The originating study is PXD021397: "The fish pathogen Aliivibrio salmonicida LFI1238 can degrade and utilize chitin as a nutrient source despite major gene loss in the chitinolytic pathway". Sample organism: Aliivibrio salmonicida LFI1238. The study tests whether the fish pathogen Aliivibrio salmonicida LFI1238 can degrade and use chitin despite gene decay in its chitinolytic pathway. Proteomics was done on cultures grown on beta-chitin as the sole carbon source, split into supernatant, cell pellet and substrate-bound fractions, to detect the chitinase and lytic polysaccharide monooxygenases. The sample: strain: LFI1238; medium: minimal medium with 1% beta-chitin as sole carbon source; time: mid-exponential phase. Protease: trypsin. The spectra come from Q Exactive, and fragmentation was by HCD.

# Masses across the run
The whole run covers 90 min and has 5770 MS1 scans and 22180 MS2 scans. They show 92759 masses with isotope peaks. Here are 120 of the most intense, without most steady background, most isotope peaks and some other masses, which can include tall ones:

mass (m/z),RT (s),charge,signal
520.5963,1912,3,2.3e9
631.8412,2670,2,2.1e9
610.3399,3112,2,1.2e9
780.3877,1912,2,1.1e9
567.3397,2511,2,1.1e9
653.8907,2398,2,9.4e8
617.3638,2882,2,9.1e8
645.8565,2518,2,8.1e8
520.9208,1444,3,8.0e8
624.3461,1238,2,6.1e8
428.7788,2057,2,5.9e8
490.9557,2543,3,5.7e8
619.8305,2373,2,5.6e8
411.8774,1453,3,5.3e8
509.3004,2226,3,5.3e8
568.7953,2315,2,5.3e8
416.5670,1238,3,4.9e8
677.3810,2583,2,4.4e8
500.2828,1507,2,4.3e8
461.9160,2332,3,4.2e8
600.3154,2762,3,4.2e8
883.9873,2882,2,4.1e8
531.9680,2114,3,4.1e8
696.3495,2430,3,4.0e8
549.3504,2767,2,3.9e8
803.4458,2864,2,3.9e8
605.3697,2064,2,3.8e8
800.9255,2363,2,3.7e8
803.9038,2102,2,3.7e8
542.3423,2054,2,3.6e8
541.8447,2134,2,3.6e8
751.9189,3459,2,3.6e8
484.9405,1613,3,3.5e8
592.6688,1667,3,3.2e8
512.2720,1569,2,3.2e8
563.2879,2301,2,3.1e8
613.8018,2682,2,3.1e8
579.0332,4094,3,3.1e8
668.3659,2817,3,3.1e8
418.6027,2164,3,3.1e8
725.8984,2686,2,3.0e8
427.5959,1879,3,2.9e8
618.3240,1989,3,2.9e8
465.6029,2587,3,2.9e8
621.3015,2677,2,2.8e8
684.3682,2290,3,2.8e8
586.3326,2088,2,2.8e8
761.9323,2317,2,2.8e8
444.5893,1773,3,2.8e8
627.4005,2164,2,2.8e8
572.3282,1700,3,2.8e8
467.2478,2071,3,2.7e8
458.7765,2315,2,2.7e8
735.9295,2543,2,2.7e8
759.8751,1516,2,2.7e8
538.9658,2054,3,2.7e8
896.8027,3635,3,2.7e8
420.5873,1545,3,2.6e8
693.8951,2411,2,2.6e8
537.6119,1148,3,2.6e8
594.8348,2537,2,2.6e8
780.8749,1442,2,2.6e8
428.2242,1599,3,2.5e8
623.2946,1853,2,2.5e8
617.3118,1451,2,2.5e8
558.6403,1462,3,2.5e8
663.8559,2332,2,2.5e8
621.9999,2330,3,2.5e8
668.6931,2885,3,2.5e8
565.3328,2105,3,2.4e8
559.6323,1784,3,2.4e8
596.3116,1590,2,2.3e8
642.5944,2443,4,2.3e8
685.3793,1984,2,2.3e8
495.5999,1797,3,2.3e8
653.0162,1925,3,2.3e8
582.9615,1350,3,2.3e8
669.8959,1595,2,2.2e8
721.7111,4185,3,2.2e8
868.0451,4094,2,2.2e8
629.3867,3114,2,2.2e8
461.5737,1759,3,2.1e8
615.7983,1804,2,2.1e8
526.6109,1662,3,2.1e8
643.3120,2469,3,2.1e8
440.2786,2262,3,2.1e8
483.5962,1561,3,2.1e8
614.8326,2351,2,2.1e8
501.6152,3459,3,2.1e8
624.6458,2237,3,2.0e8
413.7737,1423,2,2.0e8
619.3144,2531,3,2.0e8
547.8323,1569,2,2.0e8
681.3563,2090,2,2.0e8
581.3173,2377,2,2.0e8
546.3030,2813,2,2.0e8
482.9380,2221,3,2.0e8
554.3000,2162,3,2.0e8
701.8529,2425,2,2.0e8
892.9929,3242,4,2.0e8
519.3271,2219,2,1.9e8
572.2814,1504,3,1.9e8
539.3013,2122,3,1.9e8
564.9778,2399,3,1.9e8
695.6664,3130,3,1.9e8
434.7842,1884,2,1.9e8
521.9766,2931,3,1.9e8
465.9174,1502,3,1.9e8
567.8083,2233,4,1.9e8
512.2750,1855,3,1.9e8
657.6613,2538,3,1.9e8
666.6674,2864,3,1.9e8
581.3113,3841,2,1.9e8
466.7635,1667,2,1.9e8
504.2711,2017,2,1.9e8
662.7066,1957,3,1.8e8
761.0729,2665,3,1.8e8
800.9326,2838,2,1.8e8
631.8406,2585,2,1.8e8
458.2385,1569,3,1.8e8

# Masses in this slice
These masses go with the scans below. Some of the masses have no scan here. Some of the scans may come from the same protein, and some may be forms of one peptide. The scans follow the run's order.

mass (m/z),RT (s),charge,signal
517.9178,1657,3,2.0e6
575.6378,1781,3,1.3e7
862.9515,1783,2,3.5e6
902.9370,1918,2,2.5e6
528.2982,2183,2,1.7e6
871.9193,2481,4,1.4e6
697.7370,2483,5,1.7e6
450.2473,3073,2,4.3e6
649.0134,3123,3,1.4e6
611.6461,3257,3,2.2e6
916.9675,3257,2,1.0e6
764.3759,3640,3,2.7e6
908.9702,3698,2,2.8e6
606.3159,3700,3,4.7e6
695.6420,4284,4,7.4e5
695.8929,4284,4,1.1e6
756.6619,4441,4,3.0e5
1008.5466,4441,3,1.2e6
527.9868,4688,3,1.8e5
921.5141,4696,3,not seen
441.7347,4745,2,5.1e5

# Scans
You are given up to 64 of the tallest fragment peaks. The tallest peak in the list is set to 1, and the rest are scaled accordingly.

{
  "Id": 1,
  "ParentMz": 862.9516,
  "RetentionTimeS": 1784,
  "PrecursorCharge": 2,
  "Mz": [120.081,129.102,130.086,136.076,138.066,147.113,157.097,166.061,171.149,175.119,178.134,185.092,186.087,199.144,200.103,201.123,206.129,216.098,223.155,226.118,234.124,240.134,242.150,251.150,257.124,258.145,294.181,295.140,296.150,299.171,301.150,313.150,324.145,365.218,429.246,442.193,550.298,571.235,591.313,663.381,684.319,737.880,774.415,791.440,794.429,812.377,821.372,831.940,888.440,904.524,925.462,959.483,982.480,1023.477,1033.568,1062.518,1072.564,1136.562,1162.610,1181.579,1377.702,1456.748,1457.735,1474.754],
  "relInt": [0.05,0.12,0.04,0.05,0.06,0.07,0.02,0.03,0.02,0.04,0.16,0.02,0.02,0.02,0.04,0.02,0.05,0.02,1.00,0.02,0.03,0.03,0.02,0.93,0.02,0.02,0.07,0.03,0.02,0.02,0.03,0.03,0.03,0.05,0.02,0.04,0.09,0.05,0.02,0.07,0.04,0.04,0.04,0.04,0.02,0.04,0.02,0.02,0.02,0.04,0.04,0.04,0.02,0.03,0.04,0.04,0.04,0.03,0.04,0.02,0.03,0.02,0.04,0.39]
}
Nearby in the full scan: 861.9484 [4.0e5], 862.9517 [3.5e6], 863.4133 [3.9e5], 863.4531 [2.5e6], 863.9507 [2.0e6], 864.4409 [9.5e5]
Interpreted peaks:
147.113 y1 +K
294.181 y2 +F
365.218 y3 +A
550.298 y5 +GQ
663.381 y6 +L
791.440 y7 +Q
904.524 y8 +L
1033.568 y9 +E
1162.610 y10 +E
1377.702 y12 +SQ
1474.754 y13 +P
737.880 y13++
794.429 y14++ +L
251.150 b2 +HL
821.372 b7
1062.518 b9 +LQ
129.102 y1-H2O
130.086 y1-NH3
774.415 y7-NH3
1456.748 y13-H2O
1457.735 y13-NH3
223.155 a2
157.097 int. PS-CO
185.092 int. PS
186.087 int. GQ
200.103 int. QA
216.098 int. SQ
242.150 int. LQ
257.124 int. GQA
295.140 int. PSQ-H2O
299.171 int. QLG
313.150 int. PSQ
442.193 int. PSQE
571.235 int. PSQEE
684.319 int. PSQEEL
120.081 immonium F
ID: HLPSQEELQLGQAFK - 99%
From: Thioredoxin (VSAL_I0804, B6EHI9)

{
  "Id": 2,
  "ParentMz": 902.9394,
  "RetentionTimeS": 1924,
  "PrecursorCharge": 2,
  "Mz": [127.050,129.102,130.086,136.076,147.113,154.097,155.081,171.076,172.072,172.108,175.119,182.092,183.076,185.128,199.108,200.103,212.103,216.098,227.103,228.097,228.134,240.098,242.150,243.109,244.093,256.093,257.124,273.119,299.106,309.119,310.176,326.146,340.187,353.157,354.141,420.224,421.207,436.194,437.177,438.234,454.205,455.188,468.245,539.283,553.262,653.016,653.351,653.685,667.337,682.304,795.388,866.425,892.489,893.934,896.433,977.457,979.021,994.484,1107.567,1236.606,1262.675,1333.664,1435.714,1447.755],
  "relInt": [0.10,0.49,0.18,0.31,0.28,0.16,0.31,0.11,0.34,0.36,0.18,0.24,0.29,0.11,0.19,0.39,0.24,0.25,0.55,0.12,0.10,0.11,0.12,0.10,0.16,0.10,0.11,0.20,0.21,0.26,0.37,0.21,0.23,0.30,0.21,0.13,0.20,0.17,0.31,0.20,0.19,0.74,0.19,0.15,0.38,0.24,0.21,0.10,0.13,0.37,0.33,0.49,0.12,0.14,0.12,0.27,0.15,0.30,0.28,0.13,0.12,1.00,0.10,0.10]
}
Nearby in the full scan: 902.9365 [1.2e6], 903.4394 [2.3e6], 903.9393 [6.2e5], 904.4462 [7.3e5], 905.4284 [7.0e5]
Interpreted peaks:
147.113 y1 +K
310.176 y2 +Y
438.234 y3 +Q
553.262 y4 +D
682.304 y5 +E
795.388 y6 +L
866.425 y7 +A
994.484 y8 +Q
1107.567 y9 +I
1236.606 y10 +E
1333.664 y11 +P
667.337 y11++
200.103 b2 +QA
257.124 b3 +G
129.102 y1-H2O
130.086 y1-NH3
420.224 y3-H2O
421.207 y3-NH3
977.457 y8-NH3
182.092 b2-H2O
183.076 b2-NH3
240.098 b3-NH3
353.157 b4-H2O
354.141 b4-NH3
454.205 b5-H2O
455.188 b5-NH3
172.108 a2
893.934 parent-H2O++
172.072 int. GN
185.128 int. AL
199.108 int. TP
216.098 int. NT
227.103 int. PE
242.150 int. IQ
243.109 int. AGN
244.093 int. DQ
273.119 int. GNT
340.187 int. PEI
468.245 int. PEIQ
539.283 int. PEIQA
136.076 immonium Y
ID: QAGNTPEIQALEDQYK - 99%
From: Thioredoxin (VSAL_I0804, B6EHI9)

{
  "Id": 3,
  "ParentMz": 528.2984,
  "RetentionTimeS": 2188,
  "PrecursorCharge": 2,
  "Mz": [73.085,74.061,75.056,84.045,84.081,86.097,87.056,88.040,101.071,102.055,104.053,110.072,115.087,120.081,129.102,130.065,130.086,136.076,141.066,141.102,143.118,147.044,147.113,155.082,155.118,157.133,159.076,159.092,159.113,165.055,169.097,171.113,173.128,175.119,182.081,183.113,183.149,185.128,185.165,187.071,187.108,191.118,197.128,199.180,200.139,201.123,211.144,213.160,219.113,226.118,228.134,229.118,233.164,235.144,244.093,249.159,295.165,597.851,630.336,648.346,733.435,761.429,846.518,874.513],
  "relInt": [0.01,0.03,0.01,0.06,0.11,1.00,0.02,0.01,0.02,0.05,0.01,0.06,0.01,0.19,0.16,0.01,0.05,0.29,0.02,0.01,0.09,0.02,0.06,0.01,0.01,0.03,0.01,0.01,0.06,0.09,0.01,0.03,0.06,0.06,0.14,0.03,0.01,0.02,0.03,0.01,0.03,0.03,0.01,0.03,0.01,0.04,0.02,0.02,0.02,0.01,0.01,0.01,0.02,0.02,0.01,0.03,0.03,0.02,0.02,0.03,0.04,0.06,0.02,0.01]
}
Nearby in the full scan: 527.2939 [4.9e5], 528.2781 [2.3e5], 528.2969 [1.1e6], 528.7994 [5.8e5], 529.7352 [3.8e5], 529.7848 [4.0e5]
Interpreted peaks:
182.081 y1 +Y
295.165 y2 +L
648.346 b5
761.429 b6 +L
874.513 b7 +L
630.336 b5-H2O
733.435 a6
846.518 a7
173.128 int. SL-CO
183.113 int. SL-H2O
201.123 int. SL
84.045 immonium Q-NH3
86.097 immonium L/I
101.071 immonium Q
136.076 immonium Y
ID: RQLYSLLY - 90%
From: Thioredoxin (VSAL_I0804, B6EHI9)

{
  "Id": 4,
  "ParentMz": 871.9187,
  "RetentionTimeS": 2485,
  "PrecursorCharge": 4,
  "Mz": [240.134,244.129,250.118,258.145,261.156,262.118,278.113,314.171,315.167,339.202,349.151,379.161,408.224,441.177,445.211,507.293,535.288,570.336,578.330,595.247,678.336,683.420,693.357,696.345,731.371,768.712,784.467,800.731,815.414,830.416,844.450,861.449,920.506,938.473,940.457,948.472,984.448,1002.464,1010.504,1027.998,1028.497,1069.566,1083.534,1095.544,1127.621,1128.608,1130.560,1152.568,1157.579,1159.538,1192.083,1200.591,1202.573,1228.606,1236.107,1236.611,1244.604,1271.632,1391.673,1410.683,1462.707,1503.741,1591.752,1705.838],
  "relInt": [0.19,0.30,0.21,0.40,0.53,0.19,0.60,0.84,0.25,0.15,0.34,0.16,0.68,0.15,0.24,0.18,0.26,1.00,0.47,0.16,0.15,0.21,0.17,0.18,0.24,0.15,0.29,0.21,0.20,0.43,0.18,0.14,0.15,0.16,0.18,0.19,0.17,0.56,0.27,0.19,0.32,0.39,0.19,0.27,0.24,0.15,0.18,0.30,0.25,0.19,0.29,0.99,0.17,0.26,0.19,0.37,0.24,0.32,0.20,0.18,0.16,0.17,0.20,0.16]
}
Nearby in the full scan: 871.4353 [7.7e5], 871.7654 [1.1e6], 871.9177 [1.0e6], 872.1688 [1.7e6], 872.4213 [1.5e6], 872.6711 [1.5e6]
Interpreted peaks:
261.156 y2 +NK
408.224 y3 +F
507.293 y4 +V
578.330 y5 +A
693.357 y6 +D
830.416 y7 +H
1002.464 y9 +GD
1130.560 y10 +K
1244.604 y11 +N
1391.673 y12 +F
696.345 y12++
1462.707 y13 +A
1591.752 y14 +E
1083.534 y19++
1200.591 y21++ +PH
800.731 y21+++
1236.107 y22++ +A
1271.632 y23++ +A
940.457 y25+++ +NY
1028.497 y27+++ +TY
258.145 b3 +SAV
315.167 b4 +G
244.129 y2-NH3
984.448 y9-H2O
1192.083 y21-NH3++
240.134 b3-H2O
250.118 int. YN-CO
262.118 int. FN
278.113 int. YN
314.171 int. IEA
349.151 int. NYA
379.161 int. TYN
441.177 int. YNY
1236.611 y22++ 13C
ID: SAVGSTYNYAAPHFNSIIEAFNKGDHDAVFNK - 99%
From: Dihydropicolinate synthase (VSAL_I0899, B6EI04)

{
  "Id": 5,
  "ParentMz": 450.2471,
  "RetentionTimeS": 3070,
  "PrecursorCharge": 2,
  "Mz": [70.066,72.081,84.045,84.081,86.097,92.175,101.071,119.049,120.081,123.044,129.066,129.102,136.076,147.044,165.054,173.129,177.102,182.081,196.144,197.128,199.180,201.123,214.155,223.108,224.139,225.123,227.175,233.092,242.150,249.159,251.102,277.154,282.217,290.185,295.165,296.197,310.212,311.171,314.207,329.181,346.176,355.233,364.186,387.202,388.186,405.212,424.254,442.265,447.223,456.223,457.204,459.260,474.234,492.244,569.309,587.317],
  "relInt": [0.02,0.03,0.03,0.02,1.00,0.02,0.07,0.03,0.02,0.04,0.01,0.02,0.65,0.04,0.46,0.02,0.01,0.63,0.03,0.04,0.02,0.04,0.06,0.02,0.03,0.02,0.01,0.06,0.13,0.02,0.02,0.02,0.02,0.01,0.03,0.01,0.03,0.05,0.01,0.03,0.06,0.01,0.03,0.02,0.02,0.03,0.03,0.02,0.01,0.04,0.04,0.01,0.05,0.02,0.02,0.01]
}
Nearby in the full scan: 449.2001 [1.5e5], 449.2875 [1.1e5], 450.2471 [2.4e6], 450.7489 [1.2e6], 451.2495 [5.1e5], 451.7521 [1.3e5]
Compared with scan 3, this peptide measures about 156.10 Da lighter. The peaks in common include scan 3's y1 and y2. Moved by the same mass: scan 3's b5 to 492.244 (b4 here).
Interpreted peaks:
182.081 y1 +Y
295.165 y2 +L
242.150 b2 +QL
405.212 b3 +Y
492.244 b4 +S
277.154 y2-H2O
224.139 b2-H2O
225.123 b2-NH3
387.202 b3-H2O
388.186 b3-NH3
474.234 b4-H2O
587.317 b5-H2O
101.071 a1
214.155 a2
173.129 int. SL-CO
199.180 int. LL-CO
201.123 int. SL
223.108 int. YS-CO
227.175 int. LL
233.092 int. YS-H2O
251.102 int. YS
296.197 int. SLL-H2O
314.207 int. SLL
346.176 int. LYS-H2O
364.186 int. LYS
84.045 immonium Q-NH3
86.097 immonium L/I
136.076 immonium Y
ID: QLYSLLY - 99%
From: Thioredoxin (VSAL_I0804, B6EHI9)

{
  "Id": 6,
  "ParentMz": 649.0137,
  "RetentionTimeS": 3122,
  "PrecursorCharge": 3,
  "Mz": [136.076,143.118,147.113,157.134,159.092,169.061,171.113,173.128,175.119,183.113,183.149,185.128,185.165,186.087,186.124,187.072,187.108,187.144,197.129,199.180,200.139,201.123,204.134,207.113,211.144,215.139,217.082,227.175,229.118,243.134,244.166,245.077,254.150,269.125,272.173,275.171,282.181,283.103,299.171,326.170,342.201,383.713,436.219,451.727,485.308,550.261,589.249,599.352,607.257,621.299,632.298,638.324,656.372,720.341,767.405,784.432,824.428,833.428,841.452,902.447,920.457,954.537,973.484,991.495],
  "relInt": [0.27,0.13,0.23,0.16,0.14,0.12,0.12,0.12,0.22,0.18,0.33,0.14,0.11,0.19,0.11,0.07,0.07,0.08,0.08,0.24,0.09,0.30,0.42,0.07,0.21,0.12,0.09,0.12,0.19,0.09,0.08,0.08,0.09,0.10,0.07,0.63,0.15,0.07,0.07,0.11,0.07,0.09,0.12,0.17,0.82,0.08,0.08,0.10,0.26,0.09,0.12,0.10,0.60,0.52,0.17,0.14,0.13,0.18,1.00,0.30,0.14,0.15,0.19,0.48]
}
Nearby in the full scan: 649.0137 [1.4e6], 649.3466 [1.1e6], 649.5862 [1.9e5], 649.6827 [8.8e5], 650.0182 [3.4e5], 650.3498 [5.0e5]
Interpreted peaks:
147.113 y1 +K
204.134 y2 +G
275.171 y3 +A
485.308 y5 +PI
599.352 y6 +N
656.372 y7 +G
784.432 y8 +Q
841.452 y9 +G
954.537 y10 +L
607.257 b5
720.341 b6 +I
833.428 b7 +L
920.457 b8 +S
991.495 b9 +A
186.124 y2-H2O
187.108 y2-NH3
767.405 y8-NH3
824.428 y9-NH3
589.249 b5-H2O
902.447 b8-H2O
451.727 b8-H2O++
973.484 b9-H2O
143.118 int. LG-CO
157.134 int. AL-CO
171.113 int. LG
173.128 int. LS-CO
183.113 int. LS-H2O
183.149 int. PI-CO
185.128 int. AL
186.087 int. GQ
199.180 int. IL-CO
201.123 int. LS
211.144 int. PI
227.175 int. IL
229.118 int. DI
269.125 int. GNP
282.181 int. PIA
299.171 int. LGQ
342.201 int. DIL
ID: KTMMDILSALGQGNPIAGK - 99%
From: Thioredoxin (VSAL_I0804, B6EHI9)

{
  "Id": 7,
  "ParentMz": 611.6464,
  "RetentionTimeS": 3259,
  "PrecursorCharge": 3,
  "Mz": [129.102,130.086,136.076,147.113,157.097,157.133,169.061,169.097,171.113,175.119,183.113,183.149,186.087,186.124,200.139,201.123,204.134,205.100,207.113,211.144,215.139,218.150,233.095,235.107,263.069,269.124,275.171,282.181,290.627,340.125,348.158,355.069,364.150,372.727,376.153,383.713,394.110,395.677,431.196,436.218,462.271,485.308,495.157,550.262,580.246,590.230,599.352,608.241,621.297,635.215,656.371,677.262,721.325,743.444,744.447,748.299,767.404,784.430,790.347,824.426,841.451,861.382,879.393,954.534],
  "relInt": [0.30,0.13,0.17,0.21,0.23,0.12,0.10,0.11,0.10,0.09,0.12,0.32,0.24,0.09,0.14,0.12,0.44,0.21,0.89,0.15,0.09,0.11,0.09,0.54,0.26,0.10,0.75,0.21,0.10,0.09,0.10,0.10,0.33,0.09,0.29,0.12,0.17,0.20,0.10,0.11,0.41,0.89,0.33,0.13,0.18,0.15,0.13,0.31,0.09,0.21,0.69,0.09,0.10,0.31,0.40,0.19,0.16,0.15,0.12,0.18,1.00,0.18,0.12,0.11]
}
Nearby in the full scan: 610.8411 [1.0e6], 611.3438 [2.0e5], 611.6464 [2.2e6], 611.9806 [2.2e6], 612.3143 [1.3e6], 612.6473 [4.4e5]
Compared with scan 6, the neutral mass is about 112.10 Da lighter. Shared peaks include scan 6's y2, y3, y5, y6, y7, y8, y9 and y10. Shifted by that mass: that scan's b5 to 495.157 (b4 here), b6 to 608.241 (b5 here), b7 to 721.325 (b6 here), b9 to 879.393 (b8 here).
Interpreted peaks:
147.113 y1 +K
204.134 y2 +G
275.171 y3 +A
485.308 y5 +PI
599.352 y6 +N
656.371 y7 +G
784.430 y8 +Q
841.451 y9 +G
954.534 y10 +L
233.095 b2 +TM
495.157 b4 +M(ox)D
608.241 b5 +I
721.325 b6 +L
879.393 b8 +SA
129.102 y1-H2O
130.086 y1-NH3
186.124 y2-H2O
767.404 y8-NH3
824.426 y9-NH3
590.230 b5-H2O
790.347 b7-H2O
861.382 b8-H2O
205.100 a2
580.246 a5
171.113 int. LG
183.113 int. LS-H2O
183.149 int. PI-CO
186.087 int. GQ
201.123 int. LS
211.144 int. PI
263.069 int. M(ox)D
269.124 int. GNP
282.181 int. PIA
376.153 int. M(ox)DI
394.110 int. MM(ox)D
ID: TMM(ox)DILSALGQGNPIAGK - 95%
From: Thioredoxin (VSAL_I0804, B6EHI9)

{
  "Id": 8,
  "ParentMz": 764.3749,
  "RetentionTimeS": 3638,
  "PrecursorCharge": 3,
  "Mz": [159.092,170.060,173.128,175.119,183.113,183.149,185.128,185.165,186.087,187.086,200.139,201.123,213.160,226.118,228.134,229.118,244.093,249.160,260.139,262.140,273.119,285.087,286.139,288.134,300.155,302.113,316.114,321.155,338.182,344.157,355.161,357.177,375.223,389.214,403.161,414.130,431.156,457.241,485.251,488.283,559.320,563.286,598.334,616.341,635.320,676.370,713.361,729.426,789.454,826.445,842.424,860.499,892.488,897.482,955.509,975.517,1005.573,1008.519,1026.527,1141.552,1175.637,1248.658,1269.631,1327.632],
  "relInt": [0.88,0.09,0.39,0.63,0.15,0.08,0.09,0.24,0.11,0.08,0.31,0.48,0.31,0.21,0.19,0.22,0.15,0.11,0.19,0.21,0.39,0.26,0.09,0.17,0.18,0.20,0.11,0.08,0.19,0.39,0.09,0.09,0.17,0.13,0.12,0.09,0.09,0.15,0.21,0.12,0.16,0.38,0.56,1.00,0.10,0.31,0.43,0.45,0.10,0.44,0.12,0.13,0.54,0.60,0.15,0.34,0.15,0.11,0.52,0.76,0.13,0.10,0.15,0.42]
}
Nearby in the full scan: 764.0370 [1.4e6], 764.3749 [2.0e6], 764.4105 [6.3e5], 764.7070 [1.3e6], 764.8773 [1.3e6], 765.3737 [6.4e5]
Interpreted peaks:
262.140 y2 +DK
375.223 y3 +L
563.286 y5 +GM
676.370 y6 +L
789.454 y7 +I
860.499 y8 +A
975.517 y9 +D
1175.637 y11 +SI
273.119 b3 +SGQ
344.157 b4 +A
457.241 b5 +I
ID: SGQAIDGM(ox)GGPQSIDAILGMLDK picked at isotope +1 - 98%
From: Thioredoxin (VSAL_I0804, B6EHI9)

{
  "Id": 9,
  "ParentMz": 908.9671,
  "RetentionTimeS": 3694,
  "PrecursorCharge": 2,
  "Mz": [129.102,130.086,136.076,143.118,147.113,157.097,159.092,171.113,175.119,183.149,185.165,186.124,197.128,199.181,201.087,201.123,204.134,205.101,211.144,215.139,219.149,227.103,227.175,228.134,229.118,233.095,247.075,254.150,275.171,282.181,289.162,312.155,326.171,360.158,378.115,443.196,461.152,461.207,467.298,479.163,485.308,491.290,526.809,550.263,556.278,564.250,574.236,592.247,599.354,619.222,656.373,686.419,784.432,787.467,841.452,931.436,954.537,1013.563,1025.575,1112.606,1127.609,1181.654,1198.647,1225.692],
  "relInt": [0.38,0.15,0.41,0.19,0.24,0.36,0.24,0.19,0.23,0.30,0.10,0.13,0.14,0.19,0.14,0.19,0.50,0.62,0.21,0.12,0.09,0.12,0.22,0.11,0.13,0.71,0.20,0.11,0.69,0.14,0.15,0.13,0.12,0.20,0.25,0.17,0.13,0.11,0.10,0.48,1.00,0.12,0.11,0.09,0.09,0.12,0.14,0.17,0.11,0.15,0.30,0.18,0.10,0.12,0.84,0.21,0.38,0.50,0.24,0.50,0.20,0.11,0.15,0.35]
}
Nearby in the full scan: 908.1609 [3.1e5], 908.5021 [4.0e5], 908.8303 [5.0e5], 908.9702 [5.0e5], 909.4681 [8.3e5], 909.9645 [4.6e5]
Compared with scan 7, the neutral mass is about 16.00 Da lighter. Recurring here: that scan's y2, y3, y5, y6, y7, y8, y9 and y10. Shifted by that mass: scan 7's b4 to 479.163, b5 to 592.247.
Interpreted peaks:
147.113 y1 +K
204.134 y2 +G
275.171 y3 +A
485.308 y5 +PI
599.354 y6 +N
656.373 y7 +G
784.432 y8 +Q
841.452 y9 +G
954.537 y10 +L
1025.575 y11 +A
1112.606 y12 +S
1225.692 y13 +L
233.095 b2 +TM
479.163 b4 +MD
592.247 b5 +I
129.102 y1-H2O
130.086 y1-NH3
186.124 y2-H2O
461.152 b4-H2O
574.236 b5-H2O
205.101 a2
564.250 a5
143.118 int. LG-CO
171.113 int. LG
183.149 int. PI-CO
199.181 int. IL-CO
201.123 int. LS
211.144 int. PI
227.175 int. IL
229.118 int. DI
247.075 int. MD
282.181 int. PIA
360.158 int. MDI
378.115 int. MMD
ID: TMMDILSALGQGNPIAGK - 99%
From: Thioredoxin (VSAL_I0804, B6EHI9)

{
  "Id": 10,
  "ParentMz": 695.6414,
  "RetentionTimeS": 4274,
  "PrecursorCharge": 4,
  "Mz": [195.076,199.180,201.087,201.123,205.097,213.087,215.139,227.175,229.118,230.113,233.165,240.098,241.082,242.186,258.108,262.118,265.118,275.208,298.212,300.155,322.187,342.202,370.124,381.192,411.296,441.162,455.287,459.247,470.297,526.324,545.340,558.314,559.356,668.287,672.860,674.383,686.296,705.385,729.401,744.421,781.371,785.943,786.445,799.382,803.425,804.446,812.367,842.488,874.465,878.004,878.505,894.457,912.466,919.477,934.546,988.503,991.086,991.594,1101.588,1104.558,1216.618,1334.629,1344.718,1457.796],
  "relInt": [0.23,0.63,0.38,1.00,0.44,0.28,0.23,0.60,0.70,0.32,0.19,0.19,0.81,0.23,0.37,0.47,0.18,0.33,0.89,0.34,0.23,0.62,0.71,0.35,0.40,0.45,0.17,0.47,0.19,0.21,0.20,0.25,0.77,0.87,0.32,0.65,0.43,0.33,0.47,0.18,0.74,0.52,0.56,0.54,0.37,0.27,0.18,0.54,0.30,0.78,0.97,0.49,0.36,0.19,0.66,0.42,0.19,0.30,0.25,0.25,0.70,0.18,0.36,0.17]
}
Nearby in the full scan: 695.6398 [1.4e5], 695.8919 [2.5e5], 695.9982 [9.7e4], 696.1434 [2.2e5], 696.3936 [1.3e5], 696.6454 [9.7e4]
Interpreted peaks:
275.208 y2 +KK
559.356 y5 +GQV
674.383 y6 +D
803.425 y7 +E
874.465 y8 +A
988.503 y9 +N
1101.588 y10 +L
1216.618 y11 +D
1344.718 y12 +K
672.860 y12++
1457.796 y13 +L
729.401 y13++
785.943 y14++ +L
842.488 y15++ +I
878.004 y16++ +A
934.546 y17++ +I
991.086 y18++ +L
258.108 b2 +QE
686.296 b6
799.382 b7 +I
912.466 b8 +L
240.098 b2-H2O
241.082 b2-NH3
370.124 b3-NH3
441.162 b4-NH3
668.287 b6-H2O
781.371 b7-H2O
894.457 b8-H2O
230.113 a2
199.180 int. IL-CO
201.087 int. EA
201.123 int. LD-CO
227.175 int. IL
229.118 int. LD
242.186 int. LK
298.212 int. LIA
300.155 int. ALD
342.202 int. LDI
411.296 int. ILIA
455.287 int. LDIL
470.297 int. LLKD
786.445 y14++ 13C
878.505 y16++ 13C
991.594 y18++ 13C
ID: QEEALDILIAILLKDLNAEDGQVKK - 99%
From: Thioredoxin (VSAL_I0804, B6EHI9)

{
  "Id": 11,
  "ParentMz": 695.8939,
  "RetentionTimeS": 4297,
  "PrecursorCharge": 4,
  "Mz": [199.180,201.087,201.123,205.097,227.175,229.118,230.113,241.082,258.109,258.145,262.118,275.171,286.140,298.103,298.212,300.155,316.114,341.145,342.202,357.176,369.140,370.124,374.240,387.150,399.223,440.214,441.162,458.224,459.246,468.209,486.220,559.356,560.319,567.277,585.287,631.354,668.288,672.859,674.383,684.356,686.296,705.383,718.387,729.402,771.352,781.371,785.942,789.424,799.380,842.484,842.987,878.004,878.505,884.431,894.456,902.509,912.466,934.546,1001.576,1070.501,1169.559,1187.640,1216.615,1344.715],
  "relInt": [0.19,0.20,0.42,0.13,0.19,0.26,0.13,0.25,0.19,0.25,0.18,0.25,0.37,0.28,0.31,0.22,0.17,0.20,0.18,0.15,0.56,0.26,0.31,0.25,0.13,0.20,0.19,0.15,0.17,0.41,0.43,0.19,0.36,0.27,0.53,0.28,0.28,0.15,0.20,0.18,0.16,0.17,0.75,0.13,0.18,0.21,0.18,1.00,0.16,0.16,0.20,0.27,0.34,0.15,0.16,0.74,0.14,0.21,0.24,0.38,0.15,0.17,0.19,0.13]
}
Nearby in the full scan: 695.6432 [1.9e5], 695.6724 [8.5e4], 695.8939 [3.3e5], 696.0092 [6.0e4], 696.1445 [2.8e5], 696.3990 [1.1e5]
Interpreted peaks:
559.356 y5
674.383 y6 +D
1216.615 y11
1344.715 y12 +K
672.859 y12++
729.402 y13++ +L
785.942 y14++ +L
842.484 y15++ +I
878.004 y16++ +A
934.546 y17++ +I
258.109 b2 +QE
387.150 b3 +E
686.296 b6 +ALD
799.380 b7 +I
912.466 b8 +L
241.082 b2-NH3
369.140 b3-H2O
370.124 b3-NH3
441.162 b4-NH3
668.288 b6-H2O
781.371 b7-H2O
894.456 b8-H2O
230.113 a2
298.103 int. AED-H2O
298.212 int. LIA
300.155 int. ALD
316.114 int. AED
342.202 int. LDI
842.987 y15++ 13C
878.505 y16++ 13C
ID: QEEALDILIAILLKDLNAEDGQVKK picked at isotope +1 - 99%
From: Thioredoxin (VSAL_I0804, B6EHI9)

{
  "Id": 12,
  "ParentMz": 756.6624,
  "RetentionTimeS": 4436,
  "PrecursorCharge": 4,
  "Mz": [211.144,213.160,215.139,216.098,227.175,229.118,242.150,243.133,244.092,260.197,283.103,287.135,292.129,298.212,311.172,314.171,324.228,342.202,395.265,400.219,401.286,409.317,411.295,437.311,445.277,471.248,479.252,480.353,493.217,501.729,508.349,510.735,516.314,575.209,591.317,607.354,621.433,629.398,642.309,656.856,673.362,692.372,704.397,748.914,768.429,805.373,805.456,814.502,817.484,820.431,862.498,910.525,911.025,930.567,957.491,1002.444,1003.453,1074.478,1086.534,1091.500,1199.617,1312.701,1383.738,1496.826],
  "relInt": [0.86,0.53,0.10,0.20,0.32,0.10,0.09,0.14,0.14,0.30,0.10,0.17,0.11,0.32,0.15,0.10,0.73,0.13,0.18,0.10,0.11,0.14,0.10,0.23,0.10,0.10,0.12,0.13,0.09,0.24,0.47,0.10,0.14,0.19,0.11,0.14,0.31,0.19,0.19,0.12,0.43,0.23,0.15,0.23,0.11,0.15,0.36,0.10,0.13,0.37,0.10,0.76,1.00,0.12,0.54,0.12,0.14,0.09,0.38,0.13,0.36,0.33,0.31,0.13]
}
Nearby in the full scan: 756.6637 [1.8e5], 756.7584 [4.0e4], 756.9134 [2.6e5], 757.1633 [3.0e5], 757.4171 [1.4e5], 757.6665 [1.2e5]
Interpreted peaks:
260.197 y2 +IK
445.277 y4 +GQ
673.362 y7 +GGN
820.431 y8 +F
957.491 y9 +H
479.252 y9++
1086.534 y10 +E
1199.617 y11 +L
1312.701 y12 +L
656.856 y12++
1383.738 y13 +A
692.372 y13++
1496.826 y14 +L
748.914 y14++
805.456 y15++ +L
910.525 y17++ +PI
607.354 y17+++
213.160 b2 +LV
342.202 b3 +E
471.248 b4 +E
642.309 b6 +GN
805.373 b7 +Y
1091.500 b10 +QSA
1002.444 b9-H2O
1074.478 b10-NH3
211.144 int. LP
215.139 int. LE-CO
216.098 int. QS
227.175 int. IL
229.118 int. VE
242.150 int. QI
243.133 int. LE
287.135 int. QSA
292.129 int. YQ
298.212 int. LLA
324.228 int. LPI
395.265 int. ALPI
400.219 int. QSAL
411.295 int. ILLA
437.311 int. LPIL
508.349 int. PILLA
621.433 int. PILLAL
911.025 y17++ 13C
1003.453 b9-H2O 13C
ID: LVEEGNYQSALPILLALLEHFGGNGQIK - 99%
From: Thioredoxin (VSAL_I0804, B6EHI9)

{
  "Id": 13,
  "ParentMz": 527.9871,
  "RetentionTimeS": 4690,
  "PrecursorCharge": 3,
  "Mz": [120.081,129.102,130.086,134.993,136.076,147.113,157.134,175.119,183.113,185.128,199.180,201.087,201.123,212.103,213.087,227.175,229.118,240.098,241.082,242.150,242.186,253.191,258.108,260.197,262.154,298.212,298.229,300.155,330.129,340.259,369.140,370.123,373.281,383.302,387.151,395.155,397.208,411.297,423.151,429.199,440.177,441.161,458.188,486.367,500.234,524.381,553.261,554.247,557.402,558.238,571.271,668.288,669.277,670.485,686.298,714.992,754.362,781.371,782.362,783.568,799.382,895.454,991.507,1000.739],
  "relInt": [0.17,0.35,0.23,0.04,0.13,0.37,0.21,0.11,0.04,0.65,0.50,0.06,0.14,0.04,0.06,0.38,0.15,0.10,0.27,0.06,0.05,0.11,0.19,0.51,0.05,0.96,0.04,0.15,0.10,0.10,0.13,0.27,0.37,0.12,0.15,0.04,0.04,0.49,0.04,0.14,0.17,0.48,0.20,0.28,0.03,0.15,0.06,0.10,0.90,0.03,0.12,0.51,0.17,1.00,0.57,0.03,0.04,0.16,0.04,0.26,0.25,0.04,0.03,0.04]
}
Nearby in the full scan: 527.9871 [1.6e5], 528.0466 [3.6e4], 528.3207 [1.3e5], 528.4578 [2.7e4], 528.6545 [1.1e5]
Against scan 10, the neutral mass is about 1197.60 Da lighter. Shared peaks include that scan's b2, b6 and b7. Shifted by that mass: scan 10's y13 to 260.197 (y2 here).
Interpreted peaks:
147.113 y1 +K
260.197 y2 +L
373.281 y3 +L
486.367 y4 +I
557.402 y5 +A
670.485 y6 +I
783.568 y7 +L
258.108 b2 +QE
387.151 b3 +E
458.188 b4 +A
571.271 b5 +L
686.298 b6 +D
799.382 b7 +I
129.102 y1-H2O
130.086 y1-NH3
242.186 y2-H2O
240.098 b2-H2O
241.082 b2-NH3
369.140 b3-H2O
370.123 b3-NH3
440.177 b4-H2O
441.161 b4-NH3
553.261 b5-H2O
554.247 b5-NH3
668.288 b6-H2O
669.277 b6-NH3
781.371 b7-H2O
782.362 b7-NH3
157.134 int. AL-CO
185.128 int. AL
199.180 int. IL-CO
201.087 int. EA
201.123 int. LD-CO
227.175 int. IL
229.118 int. LD
298.212 int. LIA
300.155 int. ALD
330.129 int. EEA
340.259 int. ILI
411.297 int. ILIA
429.199 int. EALD
ID: QEEALDILIAILLK - 99%
From: Thioredoxin (VSAL_I0804, B6EHI9)

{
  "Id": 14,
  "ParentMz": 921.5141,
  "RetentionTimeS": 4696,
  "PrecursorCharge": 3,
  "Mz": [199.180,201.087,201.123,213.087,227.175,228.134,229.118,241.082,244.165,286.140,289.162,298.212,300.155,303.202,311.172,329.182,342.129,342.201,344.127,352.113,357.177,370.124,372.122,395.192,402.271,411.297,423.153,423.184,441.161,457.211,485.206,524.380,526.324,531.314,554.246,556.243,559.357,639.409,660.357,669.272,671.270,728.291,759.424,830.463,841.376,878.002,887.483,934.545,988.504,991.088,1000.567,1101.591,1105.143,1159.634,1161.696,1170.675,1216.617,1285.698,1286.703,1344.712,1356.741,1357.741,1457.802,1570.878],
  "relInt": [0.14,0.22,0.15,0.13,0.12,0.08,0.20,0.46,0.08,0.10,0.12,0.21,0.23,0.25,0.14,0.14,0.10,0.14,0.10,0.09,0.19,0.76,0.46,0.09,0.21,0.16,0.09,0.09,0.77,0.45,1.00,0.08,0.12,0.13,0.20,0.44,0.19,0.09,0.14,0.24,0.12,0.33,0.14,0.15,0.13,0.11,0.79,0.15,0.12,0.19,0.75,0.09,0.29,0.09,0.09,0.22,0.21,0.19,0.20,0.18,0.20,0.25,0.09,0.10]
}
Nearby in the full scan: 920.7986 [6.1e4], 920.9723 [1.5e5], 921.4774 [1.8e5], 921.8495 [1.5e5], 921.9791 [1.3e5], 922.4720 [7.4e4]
Against scan 10, this peptide measures about 17.02 Da lighter. Recurring here: scan 10's y9, y10, y11, y12, y13, y16++, y17++ and y18++. Shifted by that mass: that scan's b6 to 669.272.
Interpreted peaks:
559.357 y5
988.504 y9
1101.591 y10 +L
1216.617 y11 +D
1344.712 y12 +K
1457.802 y13 +L
1570.878 y14 +L
878.002 y16++ +AI
934.545 y17++ +I
991.088 y18++ +L
1105.143 y20++ +DI
1161.696 y21++ +L
241.082 b2 +(pyro)-QE
370.124 b3 +E
441.161 b4 +A
554.246 b5 +L
669.272 b6 +D
329.182 y6-NH3++
352.113 b3-H2O
423.153 b4-H2O
213.087 a2
342.129 a3
298.212 int. LIA
300.155 int. ALD
342.201 int. LDI
411.297 int. ILIA
ID: (pyro)-QEEALDILIAILLKDLNAEDGQVKK - 99%
From: Thioredoxin (VSAL_I0804, B6EHI9)

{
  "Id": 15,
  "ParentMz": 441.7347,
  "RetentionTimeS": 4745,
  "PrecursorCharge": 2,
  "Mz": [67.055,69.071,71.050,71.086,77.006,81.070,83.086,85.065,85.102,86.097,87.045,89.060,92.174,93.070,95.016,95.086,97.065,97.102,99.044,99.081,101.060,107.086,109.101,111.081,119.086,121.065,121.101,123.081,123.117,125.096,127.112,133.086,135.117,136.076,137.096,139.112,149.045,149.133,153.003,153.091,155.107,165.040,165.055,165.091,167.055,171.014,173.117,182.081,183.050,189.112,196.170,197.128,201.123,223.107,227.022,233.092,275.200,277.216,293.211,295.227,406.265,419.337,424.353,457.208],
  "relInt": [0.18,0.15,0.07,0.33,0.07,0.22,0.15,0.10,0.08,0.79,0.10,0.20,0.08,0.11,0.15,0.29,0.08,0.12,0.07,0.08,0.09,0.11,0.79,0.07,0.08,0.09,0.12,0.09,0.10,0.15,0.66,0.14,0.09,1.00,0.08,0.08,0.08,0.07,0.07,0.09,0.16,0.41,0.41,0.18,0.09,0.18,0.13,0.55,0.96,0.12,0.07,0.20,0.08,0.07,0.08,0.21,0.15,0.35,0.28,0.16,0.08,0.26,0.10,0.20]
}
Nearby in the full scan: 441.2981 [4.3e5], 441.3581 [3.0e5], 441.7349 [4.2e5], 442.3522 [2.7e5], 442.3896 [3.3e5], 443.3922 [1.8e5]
Interpreted peaks:
182.081 y1 +Y
457.208 b4-H2O
197.128 a2
86.097 immonium L/I
136.076 immonium Y
ID: (pyro)-QLYSLLY - 60%
From: Thioredoxin (VSAL_I0804, B6EHI9), if the peptide is right

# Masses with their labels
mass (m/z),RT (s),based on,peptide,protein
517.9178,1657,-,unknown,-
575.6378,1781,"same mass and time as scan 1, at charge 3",HLPSQEELQLGQAFK,Thioredoxin (B6EHI9)
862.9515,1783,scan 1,HLPSQEELQLGQAFK,Thioredoxin (B6EHI9)
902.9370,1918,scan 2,QAGNTPEIQALEDQYK,Thioredoxin (B6EHI9)
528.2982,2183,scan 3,RQLYSLLY,Thioredoxin (B6EHI9)
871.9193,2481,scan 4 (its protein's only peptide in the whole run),SAVGSTYNYAAPHFNSIIEAFNKGDHDAVFNK,Dihydropicolinate synthase (B6EI04) (rests on one peptide)
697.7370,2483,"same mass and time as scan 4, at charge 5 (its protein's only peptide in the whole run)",SAVGSTYNYAAPHFNSIIEAFNKGDHDAVFNK,Dihydropicolinate synthase (B6EI04) (rests on one peptide)
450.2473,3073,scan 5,QLYSLLY,Thioredoxin (B6EHI9)
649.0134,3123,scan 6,KTMMDILSALGQGNPIAGK,Thioredoxin (B6EHI9)
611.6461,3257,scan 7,TMM(ox)DILSALGQGNPIAGK,Thioredoxin (B6EHI9)
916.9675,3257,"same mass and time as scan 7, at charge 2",TMM(ox)DILSALGQGNPIAGK,Thioredoxin (B6EHI9)
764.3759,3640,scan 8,SGQAIDGM(ox)GGPQSIDAILGMLDK picked at isotope +1,Thioredoxin (B6EHI9)
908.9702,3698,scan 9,TMMDILSALGQGNPIAGK,Thioredoxin (B6EHI9)
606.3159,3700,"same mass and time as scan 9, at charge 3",TMMDILSALGQGNPIAGK,Thioredoxin (B6EHI9)
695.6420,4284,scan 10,QEEALDILIAILLKDLNAEDGQVKK,Thioredoxin (B6EHI9)
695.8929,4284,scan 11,QEEALDILIAILLKDLNAEDGQVKK picked at isotope +1,Thioredoxin (B6EHI9)
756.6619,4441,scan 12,LVEEGNYQSALPILLALLEHFGGNGQIK,Thioredoxin (B6EHI9)
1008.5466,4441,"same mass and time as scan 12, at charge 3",LVEEGNYQSALPILLALLEHFGGNGQIK,Thioredoxin (B6EHI9)
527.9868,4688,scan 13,QEEALDILIAILLK,Thioredoxin (B6EHI9)
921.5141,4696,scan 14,(pyro)-QEEALDILIAILLKDLNAEDGQVKK,Thioredoxin (B6EHI9)
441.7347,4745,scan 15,(pyro)-QLYSLLY (uncertain),"Thioredoxin (B6EHI9), if the peptide is right"

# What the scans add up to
- Scans 1, 2, 3, 5, 6, 7, 8, 9, 10, 11, 12, 13 and 14: 10 peptides of Thioredoxin (VSAL_I0804, B6EHI9). These scans cover residues 86-151, 195-210, 232-274 and 277-284 of its 284 residues. Scan 15 may belong here too.